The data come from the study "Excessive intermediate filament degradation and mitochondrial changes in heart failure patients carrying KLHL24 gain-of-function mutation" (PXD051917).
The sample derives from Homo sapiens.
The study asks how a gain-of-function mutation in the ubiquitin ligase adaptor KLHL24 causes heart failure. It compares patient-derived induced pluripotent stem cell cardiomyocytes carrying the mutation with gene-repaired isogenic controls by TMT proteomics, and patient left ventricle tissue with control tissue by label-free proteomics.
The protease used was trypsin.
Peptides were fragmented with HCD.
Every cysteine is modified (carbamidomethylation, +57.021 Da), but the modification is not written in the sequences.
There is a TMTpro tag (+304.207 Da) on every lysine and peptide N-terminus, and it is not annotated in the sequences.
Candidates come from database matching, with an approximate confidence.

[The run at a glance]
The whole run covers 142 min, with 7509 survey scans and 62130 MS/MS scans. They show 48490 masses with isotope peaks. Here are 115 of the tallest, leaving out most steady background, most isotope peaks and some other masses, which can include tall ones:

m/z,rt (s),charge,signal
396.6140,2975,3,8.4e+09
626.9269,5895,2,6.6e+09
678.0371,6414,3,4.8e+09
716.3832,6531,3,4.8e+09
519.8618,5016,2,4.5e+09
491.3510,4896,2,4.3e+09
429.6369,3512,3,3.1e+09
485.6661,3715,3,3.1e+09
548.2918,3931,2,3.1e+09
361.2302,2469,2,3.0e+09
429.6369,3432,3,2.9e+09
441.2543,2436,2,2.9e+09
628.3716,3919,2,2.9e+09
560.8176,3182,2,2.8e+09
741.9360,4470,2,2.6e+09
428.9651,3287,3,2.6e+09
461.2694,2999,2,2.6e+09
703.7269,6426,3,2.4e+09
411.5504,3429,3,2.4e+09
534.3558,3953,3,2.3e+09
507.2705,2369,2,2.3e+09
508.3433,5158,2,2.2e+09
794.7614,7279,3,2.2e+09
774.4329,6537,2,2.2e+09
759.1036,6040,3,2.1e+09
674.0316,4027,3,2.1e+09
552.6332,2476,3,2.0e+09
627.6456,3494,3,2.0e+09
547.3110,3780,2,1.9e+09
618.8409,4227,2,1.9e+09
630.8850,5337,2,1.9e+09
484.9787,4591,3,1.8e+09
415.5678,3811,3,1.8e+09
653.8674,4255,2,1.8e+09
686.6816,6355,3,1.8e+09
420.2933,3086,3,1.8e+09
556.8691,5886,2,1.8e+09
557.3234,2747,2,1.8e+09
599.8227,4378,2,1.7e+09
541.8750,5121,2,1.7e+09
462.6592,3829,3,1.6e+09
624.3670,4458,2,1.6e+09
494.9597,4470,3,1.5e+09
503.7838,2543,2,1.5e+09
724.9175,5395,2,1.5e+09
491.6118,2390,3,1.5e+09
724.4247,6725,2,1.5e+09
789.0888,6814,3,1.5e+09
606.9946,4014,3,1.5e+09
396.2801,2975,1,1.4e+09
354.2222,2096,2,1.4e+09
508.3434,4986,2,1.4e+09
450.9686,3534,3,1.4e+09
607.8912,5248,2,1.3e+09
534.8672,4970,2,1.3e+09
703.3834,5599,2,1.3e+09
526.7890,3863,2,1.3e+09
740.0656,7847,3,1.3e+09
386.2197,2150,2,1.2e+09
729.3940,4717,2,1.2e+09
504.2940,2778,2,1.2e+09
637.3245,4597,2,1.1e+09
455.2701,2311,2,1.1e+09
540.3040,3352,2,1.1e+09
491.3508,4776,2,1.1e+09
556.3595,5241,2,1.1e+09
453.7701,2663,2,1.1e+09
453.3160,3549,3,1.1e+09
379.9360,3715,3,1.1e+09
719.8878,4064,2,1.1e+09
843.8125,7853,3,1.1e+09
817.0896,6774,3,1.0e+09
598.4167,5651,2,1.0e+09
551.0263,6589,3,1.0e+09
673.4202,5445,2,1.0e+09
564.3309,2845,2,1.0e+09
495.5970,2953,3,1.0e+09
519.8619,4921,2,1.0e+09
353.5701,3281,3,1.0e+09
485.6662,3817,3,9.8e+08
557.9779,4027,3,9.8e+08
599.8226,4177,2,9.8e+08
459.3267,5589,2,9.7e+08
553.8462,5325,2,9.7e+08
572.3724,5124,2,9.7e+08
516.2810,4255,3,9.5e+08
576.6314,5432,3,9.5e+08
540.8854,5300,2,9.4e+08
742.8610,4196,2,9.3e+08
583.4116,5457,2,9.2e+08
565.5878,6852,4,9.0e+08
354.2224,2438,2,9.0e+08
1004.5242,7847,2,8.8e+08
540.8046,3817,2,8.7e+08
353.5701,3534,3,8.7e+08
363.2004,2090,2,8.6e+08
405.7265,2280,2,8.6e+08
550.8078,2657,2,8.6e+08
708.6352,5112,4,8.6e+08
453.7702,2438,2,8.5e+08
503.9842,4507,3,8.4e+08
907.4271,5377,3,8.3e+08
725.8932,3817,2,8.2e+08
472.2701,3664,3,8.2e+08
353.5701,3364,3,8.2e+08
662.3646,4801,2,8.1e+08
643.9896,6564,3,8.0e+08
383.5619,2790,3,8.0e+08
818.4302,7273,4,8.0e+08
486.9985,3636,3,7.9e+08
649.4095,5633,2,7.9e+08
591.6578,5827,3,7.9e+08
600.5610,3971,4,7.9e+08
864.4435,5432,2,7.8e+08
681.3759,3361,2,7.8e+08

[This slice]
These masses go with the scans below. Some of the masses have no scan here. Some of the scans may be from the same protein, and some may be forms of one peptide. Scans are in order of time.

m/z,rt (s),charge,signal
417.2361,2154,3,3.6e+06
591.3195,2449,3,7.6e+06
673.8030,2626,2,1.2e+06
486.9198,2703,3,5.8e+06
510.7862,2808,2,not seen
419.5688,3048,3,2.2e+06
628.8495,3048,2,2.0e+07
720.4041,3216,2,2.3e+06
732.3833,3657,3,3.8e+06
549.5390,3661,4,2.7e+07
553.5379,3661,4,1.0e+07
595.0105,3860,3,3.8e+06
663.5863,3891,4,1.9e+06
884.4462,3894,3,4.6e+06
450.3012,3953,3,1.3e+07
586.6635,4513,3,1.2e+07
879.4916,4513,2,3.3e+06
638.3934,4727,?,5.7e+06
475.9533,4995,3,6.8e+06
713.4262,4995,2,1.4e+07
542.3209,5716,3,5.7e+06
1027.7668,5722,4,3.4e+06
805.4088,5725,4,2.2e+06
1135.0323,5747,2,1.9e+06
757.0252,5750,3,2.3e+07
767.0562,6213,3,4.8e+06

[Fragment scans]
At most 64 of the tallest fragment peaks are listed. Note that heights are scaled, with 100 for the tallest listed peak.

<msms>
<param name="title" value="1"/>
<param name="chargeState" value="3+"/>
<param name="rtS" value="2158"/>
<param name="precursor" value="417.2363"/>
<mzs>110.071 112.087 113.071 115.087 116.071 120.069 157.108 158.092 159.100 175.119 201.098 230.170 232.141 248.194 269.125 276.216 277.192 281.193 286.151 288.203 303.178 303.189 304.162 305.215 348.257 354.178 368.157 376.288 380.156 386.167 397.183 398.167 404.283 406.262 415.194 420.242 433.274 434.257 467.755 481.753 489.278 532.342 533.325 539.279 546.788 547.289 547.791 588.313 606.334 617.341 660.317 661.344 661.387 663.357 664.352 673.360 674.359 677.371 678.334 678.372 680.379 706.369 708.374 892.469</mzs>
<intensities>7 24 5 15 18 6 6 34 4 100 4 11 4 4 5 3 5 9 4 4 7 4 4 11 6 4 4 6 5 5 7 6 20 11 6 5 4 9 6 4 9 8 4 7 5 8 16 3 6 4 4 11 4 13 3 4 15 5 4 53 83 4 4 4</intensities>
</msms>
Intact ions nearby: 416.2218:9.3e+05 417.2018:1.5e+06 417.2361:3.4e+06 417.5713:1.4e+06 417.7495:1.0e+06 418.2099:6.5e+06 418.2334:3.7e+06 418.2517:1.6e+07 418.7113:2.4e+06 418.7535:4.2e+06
Matches:
1. DRGGAGGSLR | 99%
From: Probable proton-coupled zinc antiporter SLC30A3 (SLC30A3, Q99726)
Assigned peaks: 175.119: y_1 | 288.203: y_2 | 489.278: y_5 | 617.341: y_7 | 674.359: y_8 | 420.242: b_1 | 481.753: b_8(2+) | 157.108: y_1-18 | 158.092: y_1-17 | 673.360: b_4-17 | 112.087: immonium R-17 | 305.215: tag ion

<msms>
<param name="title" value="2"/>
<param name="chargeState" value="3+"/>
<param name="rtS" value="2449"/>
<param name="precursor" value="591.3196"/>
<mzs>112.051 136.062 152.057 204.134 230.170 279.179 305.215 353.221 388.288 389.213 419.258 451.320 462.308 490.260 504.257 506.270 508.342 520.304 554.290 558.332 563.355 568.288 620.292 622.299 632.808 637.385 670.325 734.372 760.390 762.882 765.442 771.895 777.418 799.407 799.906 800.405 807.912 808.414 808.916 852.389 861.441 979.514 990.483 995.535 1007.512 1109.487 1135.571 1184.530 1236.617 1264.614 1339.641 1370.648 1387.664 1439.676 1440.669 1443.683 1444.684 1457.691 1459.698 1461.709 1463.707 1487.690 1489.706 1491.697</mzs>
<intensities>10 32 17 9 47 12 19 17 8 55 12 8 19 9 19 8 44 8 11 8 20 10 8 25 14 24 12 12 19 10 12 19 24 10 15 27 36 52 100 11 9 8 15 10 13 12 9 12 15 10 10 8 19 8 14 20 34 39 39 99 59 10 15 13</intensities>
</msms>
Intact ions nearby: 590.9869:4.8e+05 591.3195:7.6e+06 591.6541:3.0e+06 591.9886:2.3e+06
Matches:
1. NRSDTEQEGK | 99%
From: THO complex subunit 5 (THOC5, Q13769)
Assigned peaks: 451.320: y_1 | 508.342: y_2 | 637.385: y_3 | 765.442: y_4 | 995.535: y_6 | 419.258: b_1 | 777.418: b_4 | 389.213: b_4(2+) | 1007.512: b_6 | 504.257: b_6(2+) | 1135.571: b_7 | 568.288: b_7(2+) | 1264.614: b_8 | 632.808: b_8(2+) | 558.332: b_2-17 | 279.179: b_2-18(2+) | 760.390: b_4-17 | 861.441: b_5-17 | 990.483: b_6-17 | 979.514: a_6 | 1236.617: a_8 | 305.215: tag ion

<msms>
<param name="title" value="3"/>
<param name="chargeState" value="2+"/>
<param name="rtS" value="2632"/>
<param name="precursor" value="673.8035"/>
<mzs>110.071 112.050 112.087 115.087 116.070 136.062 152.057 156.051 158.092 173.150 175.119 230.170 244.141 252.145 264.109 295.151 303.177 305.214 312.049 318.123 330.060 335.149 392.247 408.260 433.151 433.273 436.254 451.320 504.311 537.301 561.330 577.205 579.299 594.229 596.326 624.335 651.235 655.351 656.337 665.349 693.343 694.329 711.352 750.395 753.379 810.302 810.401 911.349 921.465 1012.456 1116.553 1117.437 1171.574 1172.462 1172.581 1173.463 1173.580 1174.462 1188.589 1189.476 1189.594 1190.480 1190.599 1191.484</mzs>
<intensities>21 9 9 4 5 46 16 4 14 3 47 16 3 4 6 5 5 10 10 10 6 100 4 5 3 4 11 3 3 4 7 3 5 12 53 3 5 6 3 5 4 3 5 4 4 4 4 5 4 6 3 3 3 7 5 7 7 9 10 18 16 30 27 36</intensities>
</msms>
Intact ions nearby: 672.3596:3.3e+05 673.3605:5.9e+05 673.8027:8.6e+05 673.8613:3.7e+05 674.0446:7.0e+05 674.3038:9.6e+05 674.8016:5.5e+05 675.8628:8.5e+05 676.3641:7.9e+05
Matches:
1. MTSEGSDCR | 99%
From: Olfactomedin-like protein 2A (OLFML2A, Q68BL7)
Assigned peaks: 175.119: y_1 | 335.149: y_2 | 594.229: y_5 | 810.302: y_7 | 911.349: y_8 | 436.254: b_1 | 537.301: b_2 | 624.335: b_3 | 753.379: b_4 | 810.401: b_5 | 1012.456: b_7 | 158.092: y_1-17 | 318.123: y_2-17 | 433.151: y_3-17 | 577.205: y_5-17 | 408.260: a_1 | 112.087: immonium R-17 | 305.214: tag ion

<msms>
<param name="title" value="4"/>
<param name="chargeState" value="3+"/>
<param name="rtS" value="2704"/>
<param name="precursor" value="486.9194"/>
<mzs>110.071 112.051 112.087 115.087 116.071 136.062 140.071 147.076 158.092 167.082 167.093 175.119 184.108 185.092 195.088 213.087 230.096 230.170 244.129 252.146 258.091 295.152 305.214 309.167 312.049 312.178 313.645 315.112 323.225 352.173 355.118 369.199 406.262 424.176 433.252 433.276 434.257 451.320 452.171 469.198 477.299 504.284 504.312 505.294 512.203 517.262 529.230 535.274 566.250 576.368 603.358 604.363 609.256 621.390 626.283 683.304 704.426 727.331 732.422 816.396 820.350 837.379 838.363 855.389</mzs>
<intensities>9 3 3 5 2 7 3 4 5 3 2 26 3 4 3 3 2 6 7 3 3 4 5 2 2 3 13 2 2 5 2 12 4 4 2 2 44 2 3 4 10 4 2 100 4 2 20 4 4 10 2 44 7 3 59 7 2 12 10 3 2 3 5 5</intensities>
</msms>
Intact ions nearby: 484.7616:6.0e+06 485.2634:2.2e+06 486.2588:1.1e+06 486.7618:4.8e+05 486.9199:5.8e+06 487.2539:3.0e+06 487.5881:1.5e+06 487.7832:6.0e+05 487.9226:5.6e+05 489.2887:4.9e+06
Matches:
1. EAVQTPCGHR | 99%
From: TNF receptor-associated factor 6 (TRAF6, Q9Y4K3)
Assigned peaks: 175.119: y_1 | 312.178: y_2 | 369.199: y_3 | 529.230: y_4 | 626.283: y_5 | 313.645: y_5(2+) | 727.331: y_6 | 855.389: y_7 | 434.257: b_1 | 505.294: b_2 | 604.363: b_3 | 732.422: b_4 | 158.092: y_1-17 | 295.152: y_2-17 | 352.173: y_3-17 | 512.203: y_4-17 | 609.256: y_5-17 | 837.379: y_7-18 | 838.363: y_7-17 | 406.262: a_1 | 477.299: a_2 | 576.368: a_3 | 704.426: a_4 | 167.093: internal GH-28 | 195.088: internal GH | 230.096: internal PC-28 | 258.091: internal PC | 315.112: internal PCG | 355.118: internal CGH | 452.171: internal PCGH | 110.071: immonium H | 112.087: immonium R-17 | 305.214: tag ion

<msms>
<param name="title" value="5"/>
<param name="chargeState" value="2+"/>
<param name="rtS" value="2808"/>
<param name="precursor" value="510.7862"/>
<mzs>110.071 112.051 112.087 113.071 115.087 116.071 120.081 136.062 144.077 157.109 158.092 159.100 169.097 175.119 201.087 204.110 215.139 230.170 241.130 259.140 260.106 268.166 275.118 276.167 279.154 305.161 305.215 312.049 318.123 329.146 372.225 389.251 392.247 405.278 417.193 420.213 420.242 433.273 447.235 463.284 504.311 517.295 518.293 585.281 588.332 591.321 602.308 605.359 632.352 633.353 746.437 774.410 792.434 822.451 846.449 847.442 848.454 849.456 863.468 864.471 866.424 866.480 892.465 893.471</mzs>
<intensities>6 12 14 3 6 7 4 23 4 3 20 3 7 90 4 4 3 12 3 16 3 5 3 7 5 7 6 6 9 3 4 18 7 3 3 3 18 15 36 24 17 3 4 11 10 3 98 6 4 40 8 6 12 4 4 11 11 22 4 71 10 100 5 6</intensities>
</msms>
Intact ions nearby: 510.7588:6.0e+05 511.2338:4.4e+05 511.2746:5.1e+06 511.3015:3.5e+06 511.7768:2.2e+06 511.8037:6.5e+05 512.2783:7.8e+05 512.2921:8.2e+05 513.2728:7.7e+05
Matches: unidentified

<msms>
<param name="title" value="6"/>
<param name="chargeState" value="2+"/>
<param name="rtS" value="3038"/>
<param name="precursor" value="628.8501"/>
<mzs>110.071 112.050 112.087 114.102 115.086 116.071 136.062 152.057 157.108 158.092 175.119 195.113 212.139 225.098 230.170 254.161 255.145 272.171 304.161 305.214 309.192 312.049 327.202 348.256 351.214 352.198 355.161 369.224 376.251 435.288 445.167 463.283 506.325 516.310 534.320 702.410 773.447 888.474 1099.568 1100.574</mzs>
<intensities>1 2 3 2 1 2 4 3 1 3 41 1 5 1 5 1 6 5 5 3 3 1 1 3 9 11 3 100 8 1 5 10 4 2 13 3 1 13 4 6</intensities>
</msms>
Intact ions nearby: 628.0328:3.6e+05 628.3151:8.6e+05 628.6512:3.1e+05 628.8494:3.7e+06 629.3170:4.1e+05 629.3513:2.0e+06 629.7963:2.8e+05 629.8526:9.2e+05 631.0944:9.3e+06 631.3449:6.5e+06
Matches:
1. ASAPAADPPR | 99%
From: PDZ and LIM domain protein 7 (PDLIM7, Q9NR12)
Assigned peaks: 175.119: y_1 | 272.171: y_2 | 369.224: y_3 | 376.251: b_1 | 463.283: b_2 | 534.320: b_3 | 702.410: b_5 | 773.447: b_6 | 888.474: b_7 | 157.108: y_1-18 | 158.092: y_1-17 | 254.161: y_2-18 | 255.145: y_2-17 | 351.214: y_3-18 | 352.198: y_3-17 | 516.310: b_3-18 | 348.256: a_1 | 435.288: a_2 | 506.325: a_3 | 195.113: internal PP | 355.161: internal PAAD | 112.087: immonium R-17 | 305.214: tag ion

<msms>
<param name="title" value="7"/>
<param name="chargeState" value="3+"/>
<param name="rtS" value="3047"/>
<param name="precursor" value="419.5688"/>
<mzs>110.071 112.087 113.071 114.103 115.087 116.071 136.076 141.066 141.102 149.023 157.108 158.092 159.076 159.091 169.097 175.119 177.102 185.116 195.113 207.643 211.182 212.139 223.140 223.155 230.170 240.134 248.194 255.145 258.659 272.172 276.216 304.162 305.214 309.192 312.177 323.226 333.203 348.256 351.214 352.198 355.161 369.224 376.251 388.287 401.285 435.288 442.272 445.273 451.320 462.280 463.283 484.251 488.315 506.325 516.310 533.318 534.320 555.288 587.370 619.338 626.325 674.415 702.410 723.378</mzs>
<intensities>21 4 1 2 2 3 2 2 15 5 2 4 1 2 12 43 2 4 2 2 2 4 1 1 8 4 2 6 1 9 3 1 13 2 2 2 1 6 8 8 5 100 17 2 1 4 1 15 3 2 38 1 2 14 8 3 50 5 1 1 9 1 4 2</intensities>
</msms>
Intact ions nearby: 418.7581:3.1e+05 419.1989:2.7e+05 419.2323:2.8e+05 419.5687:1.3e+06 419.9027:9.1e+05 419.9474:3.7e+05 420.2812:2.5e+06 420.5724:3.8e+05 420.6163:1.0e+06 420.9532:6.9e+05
The same neutral mass as scan 6, in a different charge state and at about the same time. Shared peaks include scan 6's b_1, b_2, b_3, b_5, y_1, y_2 and y_3.
Matches:
1. ASAPAADPPR | 99%
From: PDZ and LIM domain protein 7 (PDLIM7, Q9NR12)
Assigned peaks: 175.119: y_1 | 272.172: y_2 | 369.224: y_3 | 185.116: y_3(2+) | 484.251: y_4 | 555.288: y_5 | 626.325: y_6 | 723.378: y_7 | 376.251: b_1 | 463.283: b_2 | 534.320: b_3 | 702.410: b_5 | 157.108: y_1-18 | 158.092: y_1-17 | 255.145: y_2-17 | 351.214: y_3-18 | 352.198: y_3-17 | 445.273: b_2-18 | 516.310: b_3-18 | 348.256: a_1 | 435.288: a_2 | 506.325: a_3 | 674.415: a_5 | 141.066: internal SA-18 | 141.102: internal AP-28 | 159.076: internal SA | 169.097: internal AP | 195.113: internal PP | 240.134: internal APA | 355.161: internal PAAD | 112.087: immonium R-17 | 305.214: tag ion

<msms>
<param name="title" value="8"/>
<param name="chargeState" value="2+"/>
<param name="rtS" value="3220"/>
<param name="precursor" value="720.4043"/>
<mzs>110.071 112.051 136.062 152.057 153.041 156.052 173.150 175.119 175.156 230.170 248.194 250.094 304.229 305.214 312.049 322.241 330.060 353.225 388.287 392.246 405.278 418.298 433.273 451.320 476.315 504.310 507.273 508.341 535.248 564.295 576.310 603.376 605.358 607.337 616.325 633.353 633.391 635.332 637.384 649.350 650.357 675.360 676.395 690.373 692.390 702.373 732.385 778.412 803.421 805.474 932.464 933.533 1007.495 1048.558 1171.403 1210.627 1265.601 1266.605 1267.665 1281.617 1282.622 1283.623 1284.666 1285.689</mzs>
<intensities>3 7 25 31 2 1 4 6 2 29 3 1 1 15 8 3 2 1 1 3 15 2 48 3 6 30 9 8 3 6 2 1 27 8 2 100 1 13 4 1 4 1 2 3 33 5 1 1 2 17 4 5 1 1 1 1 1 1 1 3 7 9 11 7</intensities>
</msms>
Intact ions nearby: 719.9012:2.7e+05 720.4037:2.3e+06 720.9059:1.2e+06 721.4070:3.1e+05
Matches:
1. SDGAPAEGK | 90%
From: THO complex subunit 5 (THOC5, Q13769)
Assigned peaks: 451.320: y_1 | 508.341: y_2 | 637.384: y_3 | 805.474: y_5 | 933.533: y_7 | 1048.558: y_8 | 392.246: b_1 | 507.273: b_2 | 564.295: b_3 | 635.332: b_4 | 732.385: b_5 | 803.421: b_6 | 932.464: b_7 | 607.337: a_4 | 305.214: tag ion

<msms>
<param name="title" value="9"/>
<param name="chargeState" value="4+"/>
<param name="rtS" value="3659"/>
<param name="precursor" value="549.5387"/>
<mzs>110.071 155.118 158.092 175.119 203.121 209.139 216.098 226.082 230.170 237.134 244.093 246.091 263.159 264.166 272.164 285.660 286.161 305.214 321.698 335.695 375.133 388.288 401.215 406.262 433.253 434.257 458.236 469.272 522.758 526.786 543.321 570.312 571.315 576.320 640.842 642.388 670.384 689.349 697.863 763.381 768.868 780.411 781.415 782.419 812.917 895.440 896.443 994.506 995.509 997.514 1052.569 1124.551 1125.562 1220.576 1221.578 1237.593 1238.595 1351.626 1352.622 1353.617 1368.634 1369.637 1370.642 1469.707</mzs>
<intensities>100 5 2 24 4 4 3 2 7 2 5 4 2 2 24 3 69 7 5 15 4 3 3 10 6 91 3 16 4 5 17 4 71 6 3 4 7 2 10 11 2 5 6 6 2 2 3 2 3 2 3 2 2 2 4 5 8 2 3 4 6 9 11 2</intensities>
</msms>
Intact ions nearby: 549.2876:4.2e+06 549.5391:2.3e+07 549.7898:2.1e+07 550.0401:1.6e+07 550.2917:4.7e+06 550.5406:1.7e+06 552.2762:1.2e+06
Matches:
1. EHVMNEVDTNKDR | 99%
From: Nucleobindin-2 (NUCB2, P80303)
Assigned peaks: 175.119: y_1 | 469.272: y_5(2+) | 1052.569: y_6 | 526.786: y_6(2+) | 576.320: y_7(2+) | 640.842: y_8(2+) | 697.863: y_9(2+) | 763.381: y_10(2+) | 812.917: y_11(2+) | 434.257: b_1 | 571.315: b_2 | 286.161: b_2(2+) | 670.384: b_3 | 335.695: b_3(2+) | 401.215: b_4(2+) | 458.236: b_5(2+) | 522.758: b_6(2+) | 158.092: y_1-17 | 689.349: y_9-17(2+) | 1125.562: b_7-18 | 406.262: a_1 | 543.321: a_2 | 642.388: a_3 | 209.139: internal HV-28 | 216.098: internal TN | 226.082: internal NE-18 | 237.134: internal HV | 244.093: internal NE | 246.091: internal MN | 375.133: internal MNE | 110.071: immonium H | 305.214: tag ion

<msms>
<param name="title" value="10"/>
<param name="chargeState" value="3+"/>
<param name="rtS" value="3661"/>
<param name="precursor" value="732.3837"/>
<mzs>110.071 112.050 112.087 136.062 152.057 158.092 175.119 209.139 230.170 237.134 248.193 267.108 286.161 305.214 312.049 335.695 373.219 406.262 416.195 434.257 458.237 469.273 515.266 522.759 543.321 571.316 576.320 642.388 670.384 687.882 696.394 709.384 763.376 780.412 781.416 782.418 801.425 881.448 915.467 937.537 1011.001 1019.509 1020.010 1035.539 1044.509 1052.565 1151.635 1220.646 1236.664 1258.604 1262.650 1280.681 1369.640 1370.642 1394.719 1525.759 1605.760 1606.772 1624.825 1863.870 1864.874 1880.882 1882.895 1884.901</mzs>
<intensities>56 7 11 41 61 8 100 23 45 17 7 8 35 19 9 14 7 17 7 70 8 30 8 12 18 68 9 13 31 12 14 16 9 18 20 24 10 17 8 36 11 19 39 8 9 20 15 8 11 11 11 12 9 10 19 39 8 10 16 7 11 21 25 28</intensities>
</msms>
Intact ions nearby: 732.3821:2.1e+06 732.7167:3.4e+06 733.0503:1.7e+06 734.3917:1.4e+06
The same neutral mass as scan 9, at another charge and at about the same time. The peaks in common include that scan's b_3(2+), b_5(2+), b_6(2+), y_1, y_5(2+), y_6, y_7(2+) and y_10(2+).
Matches:
1. EHVMNEVDTNKDR | 99%
From: Nucleobindin-2 (NUCB2, P80303)
Assigned peaks: 175.119: y_1 | 937.537: y_5 | 469.273: y_5(2+) | 1052.565: y_6 | 1151.635: y_7 | 576.320: y_7(2+) | 1280.681: y_8 | 1394.719: y_9 | 1525.759: y_10 | 763.376: y_10(2+) | 1624.825: y_11 | 881.448: y_12(2+) | 434.257: b_1 | 571.316: b_2 | 286.161: b_2(2+) | 670.384: b_3 | 335.695: b_3(2+) | 801.425: b_4 | 915.467: b_5 | 458.237: b_5(2+) | 1044.509: b_6 | 522.759: b_6(2+) | 1258.604: b_8 | 158.092: y_1-17 | 1035.539: y_6-17 | 406.262: a_1 | 543.321: a_2 | 642.388: a_3 | 209.139: internal HV-28 | 237.134: internal HV | 110.071: immonium H | 112.087: immonium R-17 | 305.214: tag ion

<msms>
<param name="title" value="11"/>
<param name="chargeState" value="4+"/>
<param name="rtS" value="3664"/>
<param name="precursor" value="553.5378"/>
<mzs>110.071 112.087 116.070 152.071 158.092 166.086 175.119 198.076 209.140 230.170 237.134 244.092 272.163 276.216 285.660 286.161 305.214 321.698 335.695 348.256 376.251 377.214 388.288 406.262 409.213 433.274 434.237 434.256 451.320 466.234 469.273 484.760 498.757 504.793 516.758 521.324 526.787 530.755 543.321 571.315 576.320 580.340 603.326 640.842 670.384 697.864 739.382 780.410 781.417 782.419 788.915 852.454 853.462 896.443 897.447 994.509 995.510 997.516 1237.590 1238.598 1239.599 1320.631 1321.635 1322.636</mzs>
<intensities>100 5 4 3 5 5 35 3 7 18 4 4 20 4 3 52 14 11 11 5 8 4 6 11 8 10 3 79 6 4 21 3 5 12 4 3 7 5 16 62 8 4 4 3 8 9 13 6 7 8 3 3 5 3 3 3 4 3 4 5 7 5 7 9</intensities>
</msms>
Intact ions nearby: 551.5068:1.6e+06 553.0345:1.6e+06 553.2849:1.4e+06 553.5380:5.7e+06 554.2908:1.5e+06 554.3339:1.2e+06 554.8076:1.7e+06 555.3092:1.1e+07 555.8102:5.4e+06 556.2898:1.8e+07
Compared with scan 10, this peptide measures about 15.99 Da heavier. The peaks in common include scan 10's b_1, b_2, b_2(2+), b_3, b_3(2+), y_1, y_5(2+) and y_7(2+). Shifted by that mass, divided by the ion's charge: scan 10's b_5(2+) to 466.234, b_6(2+) to 530.755.
Matches:
1. EHVM[Oxidation]NEVDTNKDR | 99%
From: Nucleobindin-2 (NUCB2, P80303)
Assigned peaks: 175.119: y_1 | 469.273: y_5(2+) | 526.787: y_6(2+) | 576.320: y_7(2+) | 640.842: y_8(2+) | 697.864: y_9(2+) | 434.256: b_1 | 571.315: b_2 | 286.161: b_2(2+) | 670.384: b_3 | 335.695: b_3(2+) | 409.213: b_4(2+) | 466.234: b_5(2+) | 530.755: b_6(2+) | 158.092: y_1-17 | 406.262: a_1 | 543.321: a_2 | 209.140: internal HV-28 | 237.134: internal HV | 244.092: internal NE | 110.071: immonium H | 112.087: immonium R-17 | 305.214: tag ion

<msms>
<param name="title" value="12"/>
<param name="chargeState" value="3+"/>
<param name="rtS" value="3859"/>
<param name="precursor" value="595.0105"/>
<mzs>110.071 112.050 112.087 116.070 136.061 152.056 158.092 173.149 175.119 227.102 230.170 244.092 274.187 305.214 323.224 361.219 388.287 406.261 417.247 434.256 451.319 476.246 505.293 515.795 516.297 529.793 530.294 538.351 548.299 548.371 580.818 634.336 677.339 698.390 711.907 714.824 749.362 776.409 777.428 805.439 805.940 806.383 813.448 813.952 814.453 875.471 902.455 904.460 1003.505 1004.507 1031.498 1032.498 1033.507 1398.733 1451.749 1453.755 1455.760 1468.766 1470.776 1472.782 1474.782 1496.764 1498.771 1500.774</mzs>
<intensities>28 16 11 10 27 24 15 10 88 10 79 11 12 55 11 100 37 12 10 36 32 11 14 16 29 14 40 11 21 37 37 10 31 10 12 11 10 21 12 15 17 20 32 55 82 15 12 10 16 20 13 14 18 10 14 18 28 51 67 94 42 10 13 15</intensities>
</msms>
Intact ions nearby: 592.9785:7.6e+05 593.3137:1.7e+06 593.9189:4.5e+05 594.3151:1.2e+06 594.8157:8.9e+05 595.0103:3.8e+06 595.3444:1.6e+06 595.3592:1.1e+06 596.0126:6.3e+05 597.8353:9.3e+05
Matches:
1. ENEVVKDSVR | 99%
From: Olfactomedin-like protein 2A (OLFML2A, Q68BL7)
Assigned peaks: 175.119: y_1 | 274.187: y_2 | 361.219: y_3 | 476.246: y_4 | 434.256: b_1 | 548.299: b_2 | 677.339: b_3 | 776.409: b_4 | 875.471: b_5 | 711.907: b_7(2+) | 158.092: y_1-17 | 406.261: a_1 | 112.087: immonium R-17 | 305.214: tag ion

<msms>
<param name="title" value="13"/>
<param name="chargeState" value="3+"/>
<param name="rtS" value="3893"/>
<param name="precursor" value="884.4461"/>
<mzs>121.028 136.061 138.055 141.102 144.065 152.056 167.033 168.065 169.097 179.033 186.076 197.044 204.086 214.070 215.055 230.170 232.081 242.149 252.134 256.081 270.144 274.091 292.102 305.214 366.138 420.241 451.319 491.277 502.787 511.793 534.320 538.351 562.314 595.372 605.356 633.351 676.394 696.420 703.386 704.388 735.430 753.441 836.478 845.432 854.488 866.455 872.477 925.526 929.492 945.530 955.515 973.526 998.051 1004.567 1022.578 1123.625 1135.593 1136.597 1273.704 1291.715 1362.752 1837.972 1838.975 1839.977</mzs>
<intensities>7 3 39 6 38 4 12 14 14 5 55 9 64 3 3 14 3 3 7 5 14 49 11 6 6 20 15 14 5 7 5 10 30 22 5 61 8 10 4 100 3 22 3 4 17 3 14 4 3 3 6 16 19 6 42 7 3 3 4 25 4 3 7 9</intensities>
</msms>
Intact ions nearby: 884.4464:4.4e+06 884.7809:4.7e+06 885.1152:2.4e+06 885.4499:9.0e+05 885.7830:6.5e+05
Matches:
1. DAAAAPATPATGTGSK, carrying O-linked sugar of composition HexNAc1Hex1NeuAc1 (+656.228 Da) at an undetermined site | 90%
From: Olfactomedin-like protein 2A (OLFML2A, Q68BL7)
Assigned peaks: 451.319: y_1 | 538.351: y_2 | 595.372: y_3 | 696.420: y_4 | 753.441: y_5 | 854.488: y_6 | 925.526: y_7 | 1022.578: y_8 | 511.793: y_8(2+) | 1123.625: y_9 | 1291.715: y_11 | 1362.752: y_12 | 420.241: b_1 | 491.277: b_2 | 562.314: b_3 | 633.351: b_4 | 704.388: b_5 | 872.477: b_7 | 973.526: b_8 | 735.430: y_5-18 | 836.478: y_6-18 | 1004.567: y_8-18 | 502.787: y_8-18(2+) | 1273.704: y_11-18 | 955.515: b_8-18 | 534.320: a_3 | 605.356: a_4 | 676.394: a_5 | 945.530: a_8 | 138.055: oxonium HexNAc fragment | 144.065: oxonium HexNAc fragment | 168.065: oxonium HexNAc-2H2O | 186.076: oxonium HexNAc-H2O | 204.086: oxonium HexNAc | 274.091: oxonium NeuAc-H2O | 292.102: oxonium NeuAc | 366.138: oxonium HexHexNAc | 998.051: Y0(2+) | 141.102: internal AP-28 | 169.097: internal AP | 252.134: internal PAT-18 | 270.144: internal PAT | 305.214: tag ion

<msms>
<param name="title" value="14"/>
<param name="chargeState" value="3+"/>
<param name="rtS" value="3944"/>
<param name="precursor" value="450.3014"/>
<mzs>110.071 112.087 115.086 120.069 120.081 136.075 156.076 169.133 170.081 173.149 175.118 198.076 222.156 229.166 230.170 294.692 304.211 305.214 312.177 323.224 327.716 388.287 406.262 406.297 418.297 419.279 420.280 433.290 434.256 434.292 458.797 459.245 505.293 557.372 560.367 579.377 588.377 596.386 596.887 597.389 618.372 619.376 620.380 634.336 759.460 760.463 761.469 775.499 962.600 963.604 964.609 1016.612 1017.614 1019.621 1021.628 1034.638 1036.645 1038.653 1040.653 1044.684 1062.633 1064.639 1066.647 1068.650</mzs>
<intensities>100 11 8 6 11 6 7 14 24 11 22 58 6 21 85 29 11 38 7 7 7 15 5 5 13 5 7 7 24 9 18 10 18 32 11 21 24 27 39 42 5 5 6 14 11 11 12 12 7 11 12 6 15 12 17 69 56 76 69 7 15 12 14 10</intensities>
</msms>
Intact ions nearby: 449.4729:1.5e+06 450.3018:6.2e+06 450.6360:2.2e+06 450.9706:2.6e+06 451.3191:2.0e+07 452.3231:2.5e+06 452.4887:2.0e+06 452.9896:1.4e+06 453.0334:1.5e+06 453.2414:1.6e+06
Matches:
1. LRPVGAK | 90%
From: WAS/WASL-interacting protein family member 2 (WIPF2, Q8TF74)
Assigned peaks: 579.377: y_3 | 775.499: y_5 | 418.297: b_1 | 434.292: y_1-17 | 557.372: b_2-17 | 327.716: b_3-17(2+) | 112.087: immonium R-17 | 305.214: tag ion

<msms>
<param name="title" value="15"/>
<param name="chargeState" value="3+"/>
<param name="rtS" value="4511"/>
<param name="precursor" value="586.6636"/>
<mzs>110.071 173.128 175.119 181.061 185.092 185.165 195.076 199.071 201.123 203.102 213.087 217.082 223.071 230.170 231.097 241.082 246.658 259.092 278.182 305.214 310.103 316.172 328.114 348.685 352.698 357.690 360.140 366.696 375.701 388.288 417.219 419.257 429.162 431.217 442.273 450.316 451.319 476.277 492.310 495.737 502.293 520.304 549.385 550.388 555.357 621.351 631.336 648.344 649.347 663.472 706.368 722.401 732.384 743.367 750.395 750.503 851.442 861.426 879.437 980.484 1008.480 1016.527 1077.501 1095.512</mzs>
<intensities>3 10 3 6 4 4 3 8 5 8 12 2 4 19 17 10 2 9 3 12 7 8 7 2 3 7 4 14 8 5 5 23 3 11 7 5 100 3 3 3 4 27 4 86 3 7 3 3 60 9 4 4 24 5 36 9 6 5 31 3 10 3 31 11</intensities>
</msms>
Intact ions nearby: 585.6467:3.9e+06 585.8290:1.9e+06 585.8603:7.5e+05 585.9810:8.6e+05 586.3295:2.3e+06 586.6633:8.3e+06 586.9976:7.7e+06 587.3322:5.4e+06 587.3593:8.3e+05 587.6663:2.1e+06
Matches:
1. NTETEESLVK | 99%
From: Guanylate kinase (GUK1, Q16774)
Assigned peaks: 451.319: y_1 | 550.388: y_2 | 663.472: y_3 | 750.503: y_4 | 419.257: b_1 | 520.304: b_2 | 649.347: b_3 | 750.395: b_4 | 879.437: b_5 | 1008.480: b_6 | 1095.512: b_7 | 502.293: b_2-18 | 631.336: b_3-18 | 732.384: b_4-18 | 861.426: b_5-18 | 1077.501: b_7-18 | 492.310: a_2 | 621.351: a_3 | 722.401: a_4 | 851.442: a_5 | 980.484: a_6 | 173.128: internal SL-28 | 199.071: internal ES-18 | 201.123: internal SL | 203.102: internal TE-28 | 213.087: internal TE-18 | 217.082: internal ES | 231.097: internal TE | 241.082: internal EE-18 | 259.092: internal EE | 360.140: internal ETE | 305.214: tag ion

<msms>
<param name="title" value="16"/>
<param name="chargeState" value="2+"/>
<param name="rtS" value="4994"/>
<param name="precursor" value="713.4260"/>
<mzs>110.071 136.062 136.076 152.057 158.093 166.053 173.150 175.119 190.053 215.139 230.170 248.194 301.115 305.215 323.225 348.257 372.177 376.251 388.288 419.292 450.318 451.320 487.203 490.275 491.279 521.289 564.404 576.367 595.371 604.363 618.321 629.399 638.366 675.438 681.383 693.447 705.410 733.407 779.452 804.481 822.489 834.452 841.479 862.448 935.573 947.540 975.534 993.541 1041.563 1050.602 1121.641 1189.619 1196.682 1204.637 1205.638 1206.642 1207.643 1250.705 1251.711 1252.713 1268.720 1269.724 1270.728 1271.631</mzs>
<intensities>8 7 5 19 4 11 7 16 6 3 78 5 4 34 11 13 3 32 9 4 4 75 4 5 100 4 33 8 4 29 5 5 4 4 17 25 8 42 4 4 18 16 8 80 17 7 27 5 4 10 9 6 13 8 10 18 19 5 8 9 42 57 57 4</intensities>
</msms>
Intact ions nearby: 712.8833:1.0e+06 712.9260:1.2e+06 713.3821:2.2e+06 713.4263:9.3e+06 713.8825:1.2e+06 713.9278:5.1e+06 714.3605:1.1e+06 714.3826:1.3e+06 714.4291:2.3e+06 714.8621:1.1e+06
Matches:
1. ADIEEIK | 99%
From: Nucleobindin-2 (NUCB2, P80303)
Assigned peaks: 451.320: y_1 | 564.404: y_2 | 693.447: y_3 | 822.489: y_4 | 935.573: y_5 | 1050.602: y_6 | 376.251: b_1 | 491.279: b_2 | 604.363: b_3 | 733.407: b_4 | 862.448: b_5 | 975.534: b_6 | 675.438: y_3-18 | 804.481: y_4-18 | 348.257: a_1 | 576.367: a_3 | 705.410: a_4 | 834.452: a_5 | 947.540: a_6 | 372.177: internal IEE | 487.203: internal DIEE | 305.215: tag ion

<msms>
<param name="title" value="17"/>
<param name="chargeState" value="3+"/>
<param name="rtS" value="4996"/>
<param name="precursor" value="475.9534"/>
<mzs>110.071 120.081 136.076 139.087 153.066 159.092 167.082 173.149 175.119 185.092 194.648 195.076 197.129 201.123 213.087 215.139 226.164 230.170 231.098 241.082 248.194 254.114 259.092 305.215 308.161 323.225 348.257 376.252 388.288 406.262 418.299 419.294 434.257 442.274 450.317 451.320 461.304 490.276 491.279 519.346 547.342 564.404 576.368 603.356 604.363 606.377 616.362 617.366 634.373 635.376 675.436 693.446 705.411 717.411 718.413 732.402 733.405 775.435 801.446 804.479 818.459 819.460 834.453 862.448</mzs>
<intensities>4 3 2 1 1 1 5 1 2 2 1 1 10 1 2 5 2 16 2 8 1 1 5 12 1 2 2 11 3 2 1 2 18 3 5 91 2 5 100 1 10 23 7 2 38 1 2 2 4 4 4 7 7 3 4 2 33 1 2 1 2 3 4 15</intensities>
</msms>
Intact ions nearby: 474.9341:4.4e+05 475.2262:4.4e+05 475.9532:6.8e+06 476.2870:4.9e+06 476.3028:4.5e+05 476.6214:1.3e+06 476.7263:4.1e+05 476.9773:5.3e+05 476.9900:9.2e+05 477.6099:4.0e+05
The same neutral mass as scan 16, in a different charge state and at about the same time. The peaks in common include that scan's b_1, b_2, b_3, b_4, b_5, y_1, y_2 and y_3.
Matches:
1. ADIEEIK | 99%
From: Nucleobindin-2 (NUCB2, P80303)
Assigned peaks: 451.320: y_1 | 226.164: y_1(2+) | 564.404: y_2 | 693.446: y_3 | 376.252: b_1 | 491.279: b_2 | 604.363: b_3 | 733.405: b_4 | 862.448: b_5 | 675.436: y_3-18 | 804.479: y_4-18 | 348.257: a_1 | 576.368: a_3 | 705.411: a_4 | 834.453: a_5 | 231.098: internal EE-28 | 241.082: internal EE-18 | 259.092: internal EE | 305.215: tag ion

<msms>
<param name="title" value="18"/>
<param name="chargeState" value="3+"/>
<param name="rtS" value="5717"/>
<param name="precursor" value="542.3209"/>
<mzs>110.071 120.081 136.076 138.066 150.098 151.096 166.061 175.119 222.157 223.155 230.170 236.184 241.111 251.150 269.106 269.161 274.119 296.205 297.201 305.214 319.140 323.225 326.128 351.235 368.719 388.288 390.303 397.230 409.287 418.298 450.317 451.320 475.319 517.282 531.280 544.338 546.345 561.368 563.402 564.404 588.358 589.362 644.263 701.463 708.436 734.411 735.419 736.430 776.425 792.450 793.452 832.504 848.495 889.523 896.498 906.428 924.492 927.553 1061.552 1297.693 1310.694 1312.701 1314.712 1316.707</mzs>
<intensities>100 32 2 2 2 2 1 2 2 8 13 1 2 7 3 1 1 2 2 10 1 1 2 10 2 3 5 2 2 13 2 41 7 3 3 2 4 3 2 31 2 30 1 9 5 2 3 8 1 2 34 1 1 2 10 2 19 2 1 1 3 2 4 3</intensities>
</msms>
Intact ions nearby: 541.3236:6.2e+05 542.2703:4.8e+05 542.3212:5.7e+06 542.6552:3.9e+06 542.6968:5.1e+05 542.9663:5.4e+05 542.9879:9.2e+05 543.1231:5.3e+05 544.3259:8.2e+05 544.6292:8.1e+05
Matches:
1. IGNFGMHLK | 99%
From: TNF receptor-associated factor 6 (TRAF6, Q9Y4K3)
Assigned peaks: 451.320: y_1 | 564.404: y_2 | 701.463: y_3 | 351.235: y_3(2+) | 832.504: y_4 | 889.523: y_5 | 418.298: b_1 | 475.319: b_2 | 589.362: b_3 | 736.430: b_4 | 793.452: b_5 | 924.492: b_6 | 1061.552: b_7 | 531.280: b_7(2+) | 776.425: b_5-17 | 390.303: a_1 | 561.368: a_3 | 708.436: a_4 | 896.498: a_6 | 223.155: internal HL-28 | 241.111: internal MH-28 | 251.150: internal HL | 269.106: internal MH | 319.140: internal GNF | 326.128: internal GMH | 110.071: immonium H | 120.081: immonium F | 305.214: tag ion

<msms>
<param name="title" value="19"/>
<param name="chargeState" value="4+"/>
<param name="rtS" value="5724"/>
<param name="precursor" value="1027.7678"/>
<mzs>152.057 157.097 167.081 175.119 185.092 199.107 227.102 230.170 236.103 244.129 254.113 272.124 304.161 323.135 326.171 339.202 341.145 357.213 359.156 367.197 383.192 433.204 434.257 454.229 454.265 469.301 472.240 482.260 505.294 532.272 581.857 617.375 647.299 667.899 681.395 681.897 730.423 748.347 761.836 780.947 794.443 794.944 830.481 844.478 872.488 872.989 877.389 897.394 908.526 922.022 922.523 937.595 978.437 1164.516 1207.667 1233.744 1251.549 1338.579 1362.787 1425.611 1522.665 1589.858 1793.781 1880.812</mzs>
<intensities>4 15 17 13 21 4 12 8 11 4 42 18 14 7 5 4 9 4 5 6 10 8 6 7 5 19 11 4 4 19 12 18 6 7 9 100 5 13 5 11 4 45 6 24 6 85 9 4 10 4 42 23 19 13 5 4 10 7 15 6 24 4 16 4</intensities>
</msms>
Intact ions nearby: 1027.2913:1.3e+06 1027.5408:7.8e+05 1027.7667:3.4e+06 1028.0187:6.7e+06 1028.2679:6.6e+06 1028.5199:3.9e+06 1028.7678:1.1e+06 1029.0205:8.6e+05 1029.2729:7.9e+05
Matches:
1. EAKPGAAEPEVGVPSSLSPSSPSSSWTETDVEER | 99%
From: 2',5'-phosphodiesterase 12 (PDE12, Q6L8Q7)
Assigned peaks: 175.119: y_1 | 304.161: y_2 | 433.204: y_3 | 532.272: y_4 | 647.299: y_5 | 748.347: y_6 | 877.389: y_7 | 978.437: y_8 | 1164.516: y_9 | 1251.549: y_10 | 1338.579: y_11 | 1425.611: y_12 | 1522.665: y_13 | 761.836: y_13(2+) | 1793.781: y_16 | 897.394: y_16(2+) | 1880.812: y_17 | 434.257: b_1 | 505.294: b_2 | 937.595: b_3 | 469.301: b_3(2+) | 581.857: b_6(2+) | 1233.744: b_7 | 617.375: b_7(2+) | 1362.787: b_8 | 681.897: b_8(2+) | 730.423: b_9(2+) | 794.944: b_10(2+) | 844.478: b_11(2+) | 872.989: b_12(2+) | 922.523: b_13(2+) | 157.097: internal VG | 167.081: internal PS-18 | 185.092: internal PS | 199.107: internal EP-28 | 227.102: internal EP | 254.113: internal AAE-18 | 272.124: internal AAE | 326.171: internal PEV | 359.156: internal SPSS | 383.192: internal PEVG | 472.240: internal PSSLS | 482.260: internal PEVGV

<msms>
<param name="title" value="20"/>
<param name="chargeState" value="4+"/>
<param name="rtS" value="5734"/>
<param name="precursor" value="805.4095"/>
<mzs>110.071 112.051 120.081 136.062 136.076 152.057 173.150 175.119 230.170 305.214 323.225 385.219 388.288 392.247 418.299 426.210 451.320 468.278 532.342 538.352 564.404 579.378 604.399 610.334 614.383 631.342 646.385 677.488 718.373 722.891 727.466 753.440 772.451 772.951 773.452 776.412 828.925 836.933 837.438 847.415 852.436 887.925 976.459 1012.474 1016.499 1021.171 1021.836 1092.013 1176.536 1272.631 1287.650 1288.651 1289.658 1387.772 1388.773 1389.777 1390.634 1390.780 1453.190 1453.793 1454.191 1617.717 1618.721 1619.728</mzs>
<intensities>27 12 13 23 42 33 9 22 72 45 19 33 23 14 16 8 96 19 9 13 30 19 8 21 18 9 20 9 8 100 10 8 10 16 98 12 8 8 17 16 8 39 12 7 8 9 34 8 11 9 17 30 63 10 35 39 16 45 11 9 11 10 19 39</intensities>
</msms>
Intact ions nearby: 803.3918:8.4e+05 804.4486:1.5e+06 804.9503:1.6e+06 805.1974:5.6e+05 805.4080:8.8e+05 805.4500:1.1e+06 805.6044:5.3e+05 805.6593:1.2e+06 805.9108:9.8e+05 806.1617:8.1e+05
Matches:
1. YYSEEAEVDLRDPGRDYELYK | 99%
From: THO complex subunit 5 (THOC5, Q13769)
Assigned peaks: 451.320: y_1 | 614.383: y_2 | 727.466: y_3 | 722.891: y_9(2+) | 610.334: y_12(3+) | 468.278: b_1 | 631.342: b_2 | 718.373: b_3 | 847.415: b_4 | 976.459: b_5 | 1176.536: b_7 | 1390.634: b_9 | 887.925: b_12(2+) | 1092.013: b_16-17(2+) | 385.219: internal DLR | 426.210: internal RDPG | 136.076: immonium Y | 305.214: tag ion

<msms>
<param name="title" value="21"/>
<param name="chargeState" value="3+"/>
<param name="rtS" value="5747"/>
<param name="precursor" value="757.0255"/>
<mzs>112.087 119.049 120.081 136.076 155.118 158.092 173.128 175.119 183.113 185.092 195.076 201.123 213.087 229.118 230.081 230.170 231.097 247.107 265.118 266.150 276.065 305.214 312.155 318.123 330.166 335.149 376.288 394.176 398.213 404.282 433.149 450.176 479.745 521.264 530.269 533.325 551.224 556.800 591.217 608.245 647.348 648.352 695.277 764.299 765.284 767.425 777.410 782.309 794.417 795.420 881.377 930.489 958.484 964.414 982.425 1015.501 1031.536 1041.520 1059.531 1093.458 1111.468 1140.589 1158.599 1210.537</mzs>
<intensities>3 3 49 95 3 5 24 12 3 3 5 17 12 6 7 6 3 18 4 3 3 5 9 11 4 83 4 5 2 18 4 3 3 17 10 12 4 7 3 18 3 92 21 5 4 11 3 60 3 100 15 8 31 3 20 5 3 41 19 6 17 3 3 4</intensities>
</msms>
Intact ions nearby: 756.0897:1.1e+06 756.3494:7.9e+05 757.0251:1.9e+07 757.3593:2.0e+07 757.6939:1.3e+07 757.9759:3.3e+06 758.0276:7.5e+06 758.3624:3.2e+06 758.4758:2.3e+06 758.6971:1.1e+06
Matches:
1. VEDFYTVETVSSGTDCR | 99%
From: Olfactomedin-like protein 2A (OLFML2A, Q68BL7)
Assigned peaks: 175.119: y_1 | 335.149: y_2 | 450.176: y_3 | 551.224: y_4 | 608.245: y_5 | 695.277: y_6 | 782.309: y_7 | 881.377: y_8 | 982.425: y_9 | 1111.468: y_10 | 1210.537: y_11 | 404.282: b_1 | 533.325: b_2 | 648.352: b_3 | 795.420: b_4 | 958.484: b_5 | 1059.531: b_6 | 1158.599: b_7 | 158.092: y_1-17 | 318.123: y_2-17 | 433.149: y_3-17 | 591.217: y_5-17 | 764.299: y_7-18 | 765.284: y_7-17 | 964.414: y_9-18 | 1093.458: y_10-18 | 777.410: b_4-18 | 1041.520: b_6-18 | 1140.589: b_7-18 | 376.288: a_1 | 767.425: a_4 | 930.489: a_5 | 1031.536: a_6 | 173.128: internal TV-28 | 183.113: internal TV-18 | 201.123: internal TV | 213.087: internal ET-18 | 229.118: internal VE | 231.097: internal ET | 247.107: internal YT-18 | 265.118: internal YT | 276.065: internal DC | 312.155: internal TVE-18 | 330.166: internal TVE | 112.087: immonium R-17 | 120.081: immonium F | 136.076: immonium Y | 305.214: tag ion

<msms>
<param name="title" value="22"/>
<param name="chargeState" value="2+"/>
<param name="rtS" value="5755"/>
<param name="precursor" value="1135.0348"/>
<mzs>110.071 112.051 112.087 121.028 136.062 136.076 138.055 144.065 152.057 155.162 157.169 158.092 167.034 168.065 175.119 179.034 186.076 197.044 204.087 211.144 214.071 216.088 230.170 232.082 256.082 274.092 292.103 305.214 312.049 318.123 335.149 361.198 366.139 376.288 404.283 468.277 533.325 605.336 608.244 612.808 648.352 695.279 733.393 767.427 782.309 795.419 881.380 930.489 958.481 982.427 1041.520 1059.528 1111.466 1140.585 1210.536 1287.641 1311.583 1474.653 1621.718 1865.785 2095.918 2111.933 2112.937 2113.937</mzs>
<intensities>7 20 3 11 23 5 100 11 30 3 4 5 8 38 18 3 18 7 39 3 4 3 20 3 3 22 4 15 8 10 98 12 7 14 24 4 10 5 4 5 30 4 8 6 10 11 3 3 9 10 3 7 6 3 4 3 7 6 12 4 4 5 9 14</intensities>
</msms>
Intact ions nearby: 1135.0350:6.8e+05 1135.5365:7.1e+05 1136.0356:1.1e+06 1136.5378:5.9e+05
Same neutral mass as scan 21, at another charge and at about the same time. Shared peaks include that scan's y_2, y_5, y_6, y_7, y_8, y_9, y_10 and y_11.
Matches:
1. VEDFYTVETVSSGTDCR | 99%
From: Olfactomedin-like protein 2A (OLFML2A, Q68BL7)
Assigned peaks: 175.119: y_1 | 335.149: y_2 | 608.244: y_5 | 695.279: y_6 | 782.309: y_7 | 881.380: y_8 | 982.427: y_9 | 1111.466: y_10 | 1210.536: y_11 | 1311.583: y_12 | 1474.653: y_13 | 1621.718: y_14 | 1865.785: y_16 | 404.283: b_1 | 533.325: b_2 | 648.352: b_3 | 795.419: b_4 | 958.481: b_5 | 1059.528: b_6 | 1287.641: b_8 | 158.092: y_1-17 | 318.123: y_2-17 | 1041.520: b_6-18 | 1140.585: b_7-18 | 376.288: a_1 | 767.427: a_4 | 930.489: a_5 | 112.087: immonium R-17 | 136.076: immonium Y | 305.214: tag ion

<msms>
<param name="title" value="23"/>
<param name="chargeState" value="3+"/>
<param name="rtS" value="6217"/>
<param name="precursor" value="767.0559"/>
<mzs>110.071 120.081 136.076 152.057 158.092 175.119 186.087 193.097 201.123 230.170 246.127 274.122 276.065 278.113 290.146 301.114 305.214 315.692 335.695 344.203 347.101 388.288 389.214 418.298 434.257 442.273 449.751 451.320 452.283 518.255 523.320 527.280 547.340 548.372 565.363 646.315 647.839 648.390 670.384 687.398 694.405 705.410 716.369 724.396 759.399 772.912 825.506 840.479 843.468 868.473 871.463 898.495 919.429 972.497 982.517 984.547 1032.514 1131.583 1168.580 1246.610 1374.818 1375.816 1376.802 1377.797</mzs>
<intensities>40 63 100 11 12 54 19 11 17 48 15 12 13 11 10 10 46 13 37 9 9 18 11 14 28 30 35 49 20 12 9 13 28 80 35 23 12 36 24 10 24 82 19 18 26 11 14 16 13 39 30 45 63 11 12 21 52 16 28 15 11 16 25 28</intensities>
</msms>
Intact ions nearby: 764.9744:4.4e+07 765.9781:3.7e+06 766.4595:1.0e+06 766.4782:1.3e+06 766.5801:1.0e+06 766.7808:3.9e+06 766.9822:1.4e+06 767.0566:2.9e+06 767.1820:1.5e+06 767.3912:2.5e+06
Matches:
1. ELTGYNADVICLQEVDR | 99%
From: 2',5'-phosphodiesterase 12 (PDE12, Q6L8Q7)
Assigned peaks: 175.119: y_1 | 290.146: y_2 | 389.214: y_3 | 518.255: y_4 | 646.315: y_5 | 759.399: y_6 | 919.429: y_7 | 1032.514: y_8 | 1131.583: y_9 | 1246.610: y_10 | 434.257: b_1 | 547.340: b_2 | 648.390: b_3 | 705.410: b_4 | 868.473: b_5 | 982.517: b_6 | 1168.580: b_8 | 158.092: y_1-17 | 687.398: b_4-18 | 840.479: a_5 | 301.114: internal NAD | 136.076: immonium Y | 305.214: tag ion

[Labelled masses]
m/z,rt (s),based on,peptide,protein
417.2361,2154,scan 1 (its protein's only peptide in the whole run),DRGGAGGSLR,SLC30A3 (rests on one peptide)
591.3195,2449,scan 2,NRSDTEQEGK,THOC5
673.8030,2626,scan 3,MTSEGSDCR,OLFML2A
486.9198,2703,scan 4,EAVQTPCGHR,TRAF6
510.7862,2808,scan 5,unknown,-
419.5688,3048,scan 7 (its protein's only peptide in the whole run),ASAPAADPPR,PDLIM7 (rests on one peptide)
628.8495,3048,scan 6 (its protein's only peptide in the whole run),ASAPAADPPR,PDLIM7 (rests on one peptide)
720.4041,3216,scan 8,SDGAPAEGK,THOC5
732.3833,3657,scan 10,EHVMNEVDTNKDR,NUCB2
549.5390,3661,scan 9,EHVMNEVDTNKDR,NUCB2
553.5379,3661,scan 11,EHVM[Oxidation]NEVDTNKDR,NUCB2
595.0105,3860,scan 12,ENEVVKDSVR,OLFML2A
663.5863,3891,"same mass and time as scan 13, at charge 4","DAAAAPATPATGTGSK, carrying O-linked sugar of composition HexNAc1Hex1NeuAc1 (+656.228 Da) at an undetermined site",OLFML2A
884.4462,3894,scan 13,DAAAAPATPATGTGSK with O-linked sugar of composition HexNAc1Hex1NeuAc1 (+656.228 Da) (unlocalised),OLFML2A
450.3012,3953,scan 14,LRPVGAK,WIPF2
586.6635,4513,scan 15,NTETEESLVK,GUK1
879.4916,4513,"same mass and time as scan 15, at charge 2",NTETEESLVK,GUK1
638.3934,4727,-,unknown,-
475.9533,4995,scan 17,ADIEEIK,NUCB2
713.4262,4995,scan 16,ADIEEIK,NUCB2
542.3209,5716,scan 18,IGNFGMHLK,TRAF6
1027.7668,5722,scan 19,EAKPGAAEPEVGVPSSLSPSSPSSSWTETDVEER,PDE12
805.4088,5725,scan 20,YYSEEAEVDLRDPGRDYELYK,THOC5
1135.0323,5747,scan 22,VEDFYTVETVSSGTDCR,OLFML2A
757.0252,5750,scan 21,VEDFYTVETVSSGTDCR,OLFML2A
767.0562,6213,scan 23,ELTGYNADVICLQEVDR,PDE12

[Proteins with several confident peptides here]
- Scans 2, 8 and 20: 3 peptides of THO complex subunit 5 (THOC5, Q13769). These scans cover residues 16-24 and 26-56 of its 683 residues.
- Scans 3, 12, 13, 21 and 22: 4 peptides of Olfactomedin-like protein 2A (OLFML2A, Q68BL7). These scans cover residues 40-48, 71-87, 163-172 and 206-221 of its 652 residues.
- Scans 4 and 18: 2 peptides of TNF receptor-associated factor 6 (TRAF6, Q9Y4K3). These scans cover residues 79-88 and 357-365 of its 522 residues.
- Scans 9, 10, 11, 16 and 17: 2 peptides of Nucleobindin-2 (NUCB2, P80303). These scans cover residues 78-84 and 299-311 of its 420 residues.
- Scans 19 and 23: 2 peptides of 2',5'-phosphodiesterase 12 (PDE12, Q6L8Q7). These scans cover residues 200-233 and 338-354 of its 609 residues.